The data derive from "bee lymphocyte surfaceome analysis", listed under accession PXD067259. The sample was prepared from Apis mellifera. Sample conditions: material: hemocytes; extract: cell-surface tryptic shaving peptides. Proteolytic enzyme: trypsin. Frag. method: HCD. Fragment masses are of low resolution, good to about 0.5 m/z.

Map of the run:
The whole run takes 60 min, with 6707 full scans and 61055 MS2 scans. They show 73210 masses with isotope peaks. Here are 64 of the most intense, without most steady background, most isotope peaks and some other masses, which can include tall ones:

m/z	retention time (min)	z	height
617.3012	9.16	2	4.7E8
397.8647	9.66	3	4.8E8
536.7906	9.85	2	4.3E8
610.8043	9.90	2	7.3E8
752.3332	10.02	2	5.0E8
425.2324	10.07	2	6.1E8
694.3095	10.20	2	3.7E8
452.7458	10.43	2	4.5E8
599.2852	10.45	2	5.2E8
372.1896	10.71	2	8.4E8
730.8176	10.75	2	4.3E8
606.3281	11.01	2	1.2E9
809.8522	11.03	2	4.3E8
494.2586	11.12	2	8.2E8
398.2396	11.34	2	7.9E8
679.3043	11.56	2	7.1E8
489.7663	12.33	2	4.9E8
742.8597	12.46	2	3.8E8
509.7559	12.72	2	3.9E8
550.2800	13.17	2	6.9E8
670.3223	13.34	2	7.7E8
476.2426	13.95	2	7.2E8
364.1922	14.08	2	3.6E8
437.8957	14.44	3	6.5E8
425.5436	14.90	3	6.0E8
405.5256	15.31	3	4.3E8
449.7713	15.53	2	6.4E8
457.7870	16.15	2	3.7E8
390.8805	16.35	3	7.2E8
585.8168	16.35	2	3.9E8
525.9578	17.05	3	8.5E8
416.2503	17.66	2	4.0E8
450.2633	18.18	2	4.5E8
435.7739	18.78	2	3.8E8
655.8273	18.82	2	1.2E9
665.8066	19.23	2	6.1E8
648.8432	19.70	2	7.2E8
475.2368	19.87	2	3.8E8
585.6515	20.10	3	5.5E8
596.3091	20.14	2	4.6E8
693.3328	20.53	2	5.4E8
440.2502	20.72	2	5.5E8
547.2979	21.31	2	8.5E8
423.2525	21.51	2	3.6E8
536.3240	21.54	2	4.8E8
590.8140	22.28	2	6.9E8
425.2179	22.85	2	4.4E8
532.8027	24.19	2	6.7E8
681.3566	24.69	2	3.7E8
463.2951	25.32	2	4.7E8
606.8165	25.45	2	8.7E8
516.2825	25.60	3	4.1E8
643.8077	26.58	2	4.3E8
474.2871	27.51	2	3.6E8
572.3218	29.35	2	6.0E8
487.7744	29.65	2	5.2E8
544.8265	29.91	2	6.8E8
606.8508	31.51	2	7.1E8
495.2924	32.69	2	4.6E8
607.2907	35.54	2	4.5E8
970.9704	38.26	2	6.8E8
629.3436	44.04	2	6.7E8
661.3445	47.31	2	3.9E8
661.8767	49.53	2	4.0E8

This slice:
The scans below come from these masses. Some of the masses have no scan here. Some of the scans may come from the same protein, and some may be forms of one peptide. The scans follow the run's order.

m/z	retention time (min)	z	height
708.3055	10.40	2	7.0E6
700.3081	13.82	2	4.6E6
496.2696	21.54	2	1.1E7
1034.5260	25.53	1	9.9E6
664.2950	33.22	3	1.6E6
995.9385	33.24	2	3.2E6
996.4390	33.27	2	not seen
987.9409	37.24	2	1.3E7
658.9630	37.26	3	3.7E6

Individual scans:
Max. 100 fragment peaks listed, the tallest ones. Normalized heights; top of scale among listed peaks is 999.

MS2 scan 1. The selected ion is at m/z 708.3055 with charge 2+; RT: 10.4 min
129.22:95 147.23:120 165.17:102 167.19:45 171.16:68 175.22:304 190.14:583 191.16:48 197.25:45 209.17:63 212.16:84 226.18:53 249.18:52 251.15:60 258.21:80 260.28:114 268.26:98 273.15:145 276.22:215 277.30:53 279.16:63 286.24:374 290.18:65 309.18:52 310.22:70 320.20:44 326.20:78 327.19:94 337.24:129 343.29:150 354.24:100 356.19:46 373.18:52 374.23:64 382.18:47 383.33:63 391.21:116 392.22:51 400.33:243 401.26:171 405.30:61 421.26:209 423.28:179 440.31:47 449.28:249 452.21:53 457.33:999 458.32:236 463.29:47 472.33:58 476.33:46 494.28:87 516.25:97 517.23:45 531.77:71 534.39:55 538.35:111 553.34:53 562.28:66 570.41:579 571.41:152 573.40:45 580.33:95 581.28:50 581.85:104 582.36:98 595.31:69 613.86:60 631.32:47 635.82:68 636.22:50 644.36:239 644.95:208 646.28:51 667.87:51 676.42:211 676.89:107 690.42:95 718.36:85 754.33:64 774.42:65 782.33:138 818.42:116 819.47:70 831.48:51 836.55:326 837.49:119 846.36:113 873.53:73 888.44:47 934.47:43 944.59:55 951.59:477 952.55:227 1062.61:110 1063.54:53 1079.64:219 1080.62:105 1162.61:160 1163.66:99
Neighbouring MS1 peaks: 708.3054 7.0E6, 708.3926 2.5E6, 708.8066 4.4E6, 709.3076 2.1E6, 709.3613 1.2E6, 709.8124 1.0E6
Putative peptide: [Acetyl]-M[Oxidation]M[Oxidation]QDEHLGGPAR - confident
From: Protein RER1 (410094, A0A7M7GVY3)
Fragment annotation:
175.22  y1
190.14  b1
309.18  a2
326.20  y3-NH3
337.24  b2
343.29  y3
354.24  y7++
383.33  y4-NH3
400.33  y4
440.31  y5-NH3
457.33  y5
458.32  y5 M+1
476.33  y9++
553.34  y6-NH3
562.28  b4-H2O
570.41  y6
571.41  y6 M+1
580.33  b4
613.86  y11++
690.42  y7-NH3
836.55  y8
837.49  y8 M+1
846.36  b6
934.47  y9-NH3
951.59  y9
952.55  y9 M+1
1062.61  y10-NH3
1063.54  y10-NH3 M+1
1079.64  y10
1080.62  y10 M+1

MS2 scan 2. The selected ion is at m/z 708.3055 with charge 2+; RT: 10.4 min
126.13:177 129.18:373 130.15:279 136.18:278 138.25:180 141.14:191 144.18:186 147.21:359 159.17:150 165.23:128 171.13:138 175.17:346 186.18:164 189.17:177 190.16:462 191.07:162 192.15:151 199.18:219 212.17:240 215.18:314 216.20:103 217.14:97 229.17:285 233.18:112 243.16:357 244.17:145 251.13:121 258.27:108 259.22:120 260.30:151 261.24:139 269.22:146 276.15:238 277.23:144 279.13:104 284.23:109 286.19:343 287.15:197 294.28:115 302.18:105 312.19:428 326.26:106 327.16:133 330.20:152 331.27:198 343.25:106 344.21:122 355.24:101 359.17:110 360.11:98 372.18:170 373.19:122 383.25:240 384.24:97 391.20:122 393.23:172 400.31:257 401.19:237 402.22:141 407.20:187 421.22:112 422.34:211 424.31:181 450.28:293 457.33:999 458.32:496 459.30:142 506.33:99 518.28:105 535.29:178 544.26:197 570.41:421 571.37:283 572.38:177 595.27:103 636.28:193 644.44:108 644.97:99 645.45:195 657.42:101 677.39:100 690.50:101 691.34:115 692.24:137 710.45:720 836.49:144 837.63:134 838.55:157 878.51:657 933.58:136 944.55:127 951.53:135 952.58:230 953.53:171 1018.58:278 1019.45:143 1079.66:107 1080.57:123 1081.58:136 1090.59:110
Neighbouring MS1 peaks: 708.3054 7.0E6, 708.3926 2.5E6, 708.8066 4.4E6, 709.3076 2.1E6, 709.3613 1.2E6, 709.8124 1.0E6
Same precursor as scan 1 and at about the same time. Recurring here: scan 1's y1, y3, y4, y5, y6, y8, y9 and y10.
Putative peptide: [Acetyl]-M[Oxidation]M[Oxidation]QDEHLGGPAR - confident
From: Protein RER1 (410094, A0A7M7GVY3)
Fragment annotation:
175.17  y1
190.16  b1
229.17  y2-NH3
326.26  y3-NH3
343.25  y3
383.25  y4-NH3
400.31  y4
457.33  y5
570.41  y6
691.34  b5-H2O
692.24  b5-NH3
836.49  y8
951.53  y9
1079.66  y10

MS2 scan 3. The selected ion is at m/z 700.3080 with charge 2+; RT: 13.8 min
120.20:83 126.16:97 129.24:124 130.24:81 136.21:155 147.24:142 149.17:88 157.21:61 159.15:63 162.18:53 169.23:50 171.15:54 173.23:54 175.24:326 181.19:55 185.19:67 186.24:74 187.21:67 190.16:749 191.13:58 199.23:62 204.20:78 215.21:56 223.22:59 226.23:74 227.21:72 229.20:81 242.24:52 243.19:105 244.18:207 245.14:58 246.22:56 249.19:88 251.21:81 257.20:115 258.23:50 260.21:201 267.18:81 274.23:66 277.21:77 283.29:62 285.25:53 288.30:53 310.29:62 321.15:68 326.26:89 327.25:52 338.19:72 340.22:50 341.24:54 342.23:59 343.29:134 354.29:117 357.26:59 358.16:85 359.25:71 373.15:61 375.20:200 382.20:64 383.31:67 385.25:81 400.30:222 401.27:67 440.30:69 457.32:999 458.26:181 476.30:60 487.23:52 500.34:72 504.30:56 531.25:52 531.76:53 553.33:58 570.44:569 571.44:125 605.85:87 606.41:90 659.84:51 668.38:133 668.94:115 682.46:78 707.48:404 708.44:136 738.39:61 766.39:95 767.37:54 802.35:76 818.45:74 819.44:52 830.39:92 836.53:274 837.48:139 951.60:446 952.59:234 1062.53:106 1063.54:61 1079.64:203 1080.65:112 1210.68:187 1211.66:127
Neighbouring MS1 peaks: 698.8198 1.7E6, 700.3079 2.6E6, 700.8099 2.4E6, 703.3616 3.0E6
Compared with scan 1, this peptide measures about 16.00 Da lighter. Recurring here: that scan's y4, y5, y6, y7++, y8, y9, y9++ and y10. Shifted by that mass, divided by the ion's charge: scan 1's b2 to 321.15, b6 to 830.39, y11++ to 605.85.
Putative peptide: [Acetyl]-M[Oxidation]MQDEHLGGPAR - confident
From: Protein RER1 (410094, A0A7M7GVY3)
Fragment annotation:
157.21  y1-H2O
162.18  a1
175.24  y1
190.16  b1
229.20  y2-NH3
246.22  y2
321.15  b2
326.26  y3-NH3
343.29  y3
354.29  y7++
383.31  y4-NH3
400.30  y4
401.27  y4 M+1
440.30  y5-NH3
457.32  y5
458.26  y5 M+1
476.30  y9++
553.33  y6-NH3
570.44  y6
571.44  y6 M+1
605.85  y11++
707.48  y7
708.44  y7 M+1
802.35  a6
818.45  y8-H2O
830.39  b6
836.53  y8
837.48  y8 M+1
951.60  y9
952.59  y9 M+1
1079.64  y10
1080.65  y10 M+1
1210.68  y11
1211.66  y11 M+1

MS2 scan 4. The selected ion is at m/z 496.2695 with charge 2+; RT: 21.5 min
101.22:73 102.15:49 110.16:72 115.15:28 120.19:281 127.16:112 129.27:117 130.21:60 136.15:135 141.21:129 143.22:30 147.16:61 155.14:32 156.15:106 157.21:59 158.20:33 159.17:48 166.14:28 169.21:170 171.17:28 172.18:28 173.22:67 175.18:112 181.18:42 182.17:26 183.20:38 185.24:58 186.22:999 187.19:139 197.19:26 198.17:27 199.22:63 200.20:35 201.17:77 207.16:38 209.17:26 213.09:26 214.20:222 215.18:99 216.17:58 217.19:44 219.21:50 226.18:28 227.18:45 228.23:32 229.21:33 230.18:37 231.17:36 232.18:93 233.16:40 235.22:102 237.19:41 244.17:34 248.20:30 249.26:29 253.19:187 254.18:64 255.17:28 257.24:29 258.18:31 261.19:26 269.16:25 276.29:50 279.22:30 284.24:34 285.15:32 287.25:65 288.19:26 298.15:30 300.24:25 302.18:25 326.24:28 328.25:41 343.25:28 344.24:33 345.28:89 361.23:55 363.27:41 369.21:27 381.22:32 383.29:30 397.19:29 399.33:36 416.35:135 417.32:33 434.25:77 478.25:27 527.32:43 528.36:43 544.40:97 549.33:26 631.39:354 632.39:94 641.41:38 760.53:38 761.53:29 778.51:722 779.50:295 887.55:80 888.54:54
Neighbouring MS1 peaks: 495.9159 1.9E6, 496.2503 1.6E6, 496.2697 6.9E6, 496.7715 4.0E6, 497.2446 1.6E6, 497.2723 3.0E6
Putative peptide: NVFSQAIGR - confident
From: Protein RER1 (410094, A0A7M7GVY3)
Fragment annotation:
120.19  imm(F)
175.18  y1
186.22  a2
197.19  b2-NH3
214.20  b2
232.18  y2
328.25  y3-NH3
343.25  b3-H2O
344.24  b3-NH3
345.28  y3
361.23  b3
399.33  y4-NH3
416.35  y4
417.32  y4 M+1
527.32  y5-NH3
544.40  y5
631.39  y6
632.39  y6 M+1
778.51  y7
779.50  y7 M+1

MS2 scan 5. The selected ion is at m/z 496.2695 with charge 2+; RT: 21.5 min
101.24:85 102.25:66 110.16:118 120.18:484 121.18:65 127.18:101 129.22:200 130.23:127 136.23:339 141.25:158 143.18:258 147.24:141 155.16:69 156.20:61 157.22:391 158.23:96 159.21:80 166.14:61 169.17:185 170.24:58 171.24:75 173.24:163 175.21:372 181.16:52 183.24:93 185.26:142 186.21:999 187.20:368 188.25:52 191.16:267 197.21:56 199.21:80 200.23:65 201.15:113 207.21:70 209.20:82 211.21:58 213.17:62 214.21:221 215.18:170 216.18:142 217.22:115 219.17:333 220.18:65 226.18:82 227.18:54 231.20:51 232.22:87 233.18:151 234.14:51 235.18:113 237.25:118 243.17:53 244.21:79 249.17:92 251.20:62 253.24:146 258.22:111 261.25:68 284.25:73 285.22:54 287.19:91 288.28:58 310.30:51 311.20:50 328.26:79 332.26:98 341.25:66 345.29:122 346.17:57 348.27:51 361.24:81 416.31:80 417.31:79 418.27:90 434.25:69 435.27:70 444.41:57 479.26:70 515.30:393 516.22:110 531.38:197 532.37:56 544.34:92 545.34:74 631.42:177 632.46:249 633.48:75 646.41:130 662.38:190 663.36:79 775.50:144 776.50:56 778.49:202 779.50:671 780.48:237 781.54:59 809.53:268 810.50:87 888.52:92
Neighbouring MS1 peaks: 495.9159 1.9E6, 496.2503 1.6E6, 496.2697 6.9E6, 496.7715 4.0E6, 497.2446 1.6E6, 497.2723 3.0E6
The same precursor as scan 4 and at about the same time. The peaks in common include that scan's b3, y1, y2, y3, y4, y5, y6 and y7.
Putative peptide: NVFSQAIGR - confident
From: Protein RER1 (410094, A0A7M7GVY3)
Fragment annotation:
120.18  imm(F)
157.22  y1-H2O
175.21  y1
186.21  a2
197.21  b2-NH3
214.21  b2
232.22  y2
328.26  y3-NH3
345.29  y3
361.24  b3
416.31  y4
544.34  y5
631.42  y6
778.49  y7

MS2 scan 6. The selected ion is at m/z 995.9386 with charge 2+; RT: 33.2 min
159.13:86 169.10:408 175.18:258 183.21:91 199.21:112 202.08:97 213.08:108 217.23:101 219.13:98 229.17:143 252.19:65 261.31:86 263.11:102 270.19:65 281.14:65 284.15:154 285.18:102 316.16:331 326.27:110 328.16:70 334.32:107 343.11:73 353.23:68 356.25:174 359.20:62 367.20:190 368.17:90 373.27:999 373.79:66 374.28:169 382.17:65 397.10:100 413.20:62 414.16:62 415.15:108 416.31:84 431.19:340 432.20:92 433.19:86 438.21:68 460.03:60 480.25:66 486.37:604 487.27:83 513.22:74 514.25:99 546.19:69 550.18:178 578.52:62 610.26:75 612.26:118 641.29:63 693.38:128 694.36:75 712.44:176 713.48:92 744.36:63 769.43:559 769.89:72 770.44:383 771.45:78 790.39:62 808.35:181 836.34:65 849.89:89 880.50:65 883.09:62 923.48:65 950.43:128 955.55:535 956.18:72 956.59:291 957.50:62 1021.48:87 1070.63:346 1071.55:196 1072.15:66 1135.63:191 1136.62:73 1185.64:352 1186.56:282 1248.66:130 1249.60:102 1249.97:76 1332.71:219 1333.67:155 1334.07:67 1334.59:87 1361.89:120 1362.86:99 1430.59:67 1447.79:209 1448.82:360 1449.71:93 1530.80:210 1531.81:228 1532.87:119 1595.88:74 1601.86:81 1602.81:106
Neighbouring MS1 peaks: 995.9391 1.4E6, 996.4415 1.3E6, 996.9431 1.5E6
Putative peptide: IDPAM[Oxidation]DFDDGEGPELPTR - confident
From: Protein RER1 (410094, A0A7M7GVY3)
Fragment annotation:
175.18  y1
229.17  b2
326.27  b3
356.25  y3-NH3
373.27  y3
486.37  y4
487.27  y4 M+1
641.29  b6-H2O
712.44  y6
713.48  y6 M+1
769.43  y7
880.50  y8-H2O
955.55  y9
1070.63  y10
1071.55  y10 M+1
1185.64  y11
1186.56  y11 M+1
1332.71  y12
1333.67  y12 M+1
1430.59  y13-NH3
1447.79  y13

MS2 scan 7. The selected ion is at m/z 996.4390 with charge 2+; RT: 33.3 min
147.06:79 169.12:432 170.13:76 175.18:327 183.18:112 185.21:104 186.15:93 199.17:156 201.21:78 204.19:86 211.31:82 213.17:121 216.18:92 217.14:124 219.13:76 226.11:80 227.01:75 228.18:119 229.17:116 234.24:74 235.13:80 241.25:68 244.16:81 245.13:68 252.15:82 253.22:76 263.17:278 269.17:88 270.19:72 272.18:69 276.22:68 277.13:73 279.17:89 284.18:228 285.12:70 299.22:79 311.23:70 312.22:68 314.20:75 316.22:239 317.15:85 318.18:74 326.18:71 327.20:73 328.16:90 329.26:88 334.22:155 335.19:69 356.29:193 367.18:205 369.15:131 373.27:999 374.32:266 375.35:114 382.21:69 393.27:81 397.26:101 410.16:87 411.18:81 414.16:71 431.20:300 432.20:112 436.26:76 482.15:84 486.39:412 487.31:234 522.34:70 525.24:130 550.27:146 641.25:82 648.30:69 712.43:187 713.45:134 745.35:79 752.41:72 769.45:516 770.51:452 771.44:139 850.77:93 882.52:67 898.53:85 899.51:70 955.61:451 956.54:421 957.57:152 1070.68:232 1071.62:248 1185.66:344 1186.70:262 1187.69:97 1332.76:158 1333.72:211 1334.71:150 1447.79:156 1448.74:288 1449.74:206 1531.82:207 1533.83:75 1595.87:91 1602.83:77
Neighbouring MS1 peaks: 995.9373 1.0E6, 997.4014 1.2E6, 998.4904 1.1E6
Putative peptide: IDPAM[Oxidation]DFDDGEGPELPTR with an M+1 precursor - confident
From: Protein RER1 (410094, A0A7M7GVY3)
Fragment annotation:
175.18  y1
201.21  a2
229.17  b2
276.22  y2
326.18  b3
356.29  y3-NH3
373.27  y3
374.32  y3 M+1
397.26  b4
486.39  y4
641.25  b6-H2O
712.43  y6
752.41  y7-NH3
769.45  y7
898.53  y8
955.61  y9
1070.68  y10
1185.66  y11
1186.70  y11 M+1
1332.76  y12
1447.79  y13

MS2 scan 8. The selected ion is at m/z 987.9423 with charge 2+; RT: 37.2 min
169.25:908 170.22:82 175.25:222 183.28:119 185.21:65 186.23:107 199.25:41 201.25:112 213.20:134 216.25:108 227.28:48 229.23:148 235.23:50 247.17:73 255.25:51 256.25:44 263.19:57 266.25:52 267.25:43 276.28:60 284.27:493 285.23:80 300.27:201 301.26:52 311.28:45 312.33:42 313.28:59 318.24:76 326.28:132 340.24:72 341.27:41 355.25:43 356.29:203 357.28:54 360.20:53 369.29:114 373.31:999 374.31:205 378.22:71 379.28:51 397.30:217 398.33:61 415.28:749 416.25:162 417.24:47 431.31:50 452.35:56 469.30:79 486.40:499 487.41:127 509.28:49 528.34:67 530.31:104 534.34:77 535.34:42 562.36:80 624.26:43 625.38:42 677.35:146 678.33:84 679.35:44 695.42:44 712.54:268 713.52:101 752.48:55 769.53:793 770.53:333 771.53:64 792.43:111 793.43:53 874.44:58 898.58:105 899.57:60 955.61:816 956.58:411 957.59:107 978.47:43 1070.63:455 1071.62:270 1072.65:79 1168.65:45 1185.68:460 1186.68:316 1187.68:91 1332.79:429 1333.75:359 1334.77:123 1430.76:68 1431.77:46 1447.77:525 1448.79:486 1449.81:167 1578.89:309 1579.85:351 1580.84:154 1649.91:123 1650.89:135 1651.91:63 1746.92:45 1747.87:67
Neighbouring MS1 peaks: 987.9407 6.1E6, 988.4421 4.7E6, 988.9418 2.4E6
Relative to scan 6, this peptide measures about 15.99 Da lighter. Recurring here: that scan's y4, y6, y7, y9, y10, y11, y12 and y13.
Putative peptide: IDPAMDFDDGEGPELPTR - confident
From: Protein RER1 (410094, A0A7M7GVY3)
Fragment annotation:
175.25  y1
201.25  a2
229.23  b2
276.28  y2
326.28  b3
355.25  y3-H2O
356.29  y3-NH3
357.28  y3-NH3 M+1
369.29  a4
373.31  y3
374.31  y3 M+1
397.30  b4
398.33  b4 M+1
486.40  y4
487.41  y4 M+1
528.34  b5
695.42  y6-NH3
712.54  y6
713.52  y6 M+1
752.48  y7-NH3
769.53  y7
770.53  y7 M+1
898.58  y8
899.57  y8 M+1
955.61  y9
956.58  y9 M+1
1070.63  y10
1071.62  y10 M+1
1168.65  y11-NH3
1185.68  y11
1186.68  y11 M+1
1332.79  y12
1333.75  y12 M+1
1430.76  y13-NH3
1431.77  y13-NH3 M+1
1447.77  y13
1448.79  y13 M+1
1578.89  y14
1579.85  y14 M+1
1649.91  y15
1650.89  y15 M+1
1746.92  y16

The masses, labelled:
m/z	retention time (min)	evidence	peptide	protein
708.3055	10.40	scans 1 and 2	[Acetyl]-M[Oxidation]M[Oxidation]QDEHLGGPAR	Protein RER1 (A0A7M7GVY3)
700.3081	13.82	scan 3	[Acetyl]-M[Oxidation]MQDEHLGGPAR	Protein RER1 (A0A7M7GVY3)
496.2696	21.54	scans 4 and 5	NVFSQAIGR	Protein RER1 (A0A7M7GVY3)
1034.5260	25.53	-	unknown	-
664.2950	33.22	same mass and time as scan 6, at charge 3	IDPAM[Oxidation]DFDDGEGPELPTR	Protein RER1 (A0A7M7GVY3)
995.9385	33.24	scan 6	IDPAM[Oxidation]DFDDGEGPELPTR	Protein RER1 (A0A7M7GVY3)
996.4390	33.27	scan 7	IDPAM[Oxidation]DFDDGEGPELPTR with an M+1 precursor	Protein RER1 (A0A7M7GVY3)
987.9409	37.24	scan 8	IDPAMDFDDGEGPELPTR	Protein RER1 (A0A7M7GVY3)
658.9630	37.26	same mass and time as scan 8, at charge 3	IDPAMDFDDGEGPELPTR	Protein RER1 (A0A7M7GVY3)

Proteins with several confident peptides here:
- Scans 1, 2, 3, 4, 5, 6, 7 and 8: 3 peptides of Protein RER1 (410094, A0A7M7GVY3). These scans cover residues 1-12, 14-22 and 85-102 of its 197 residues.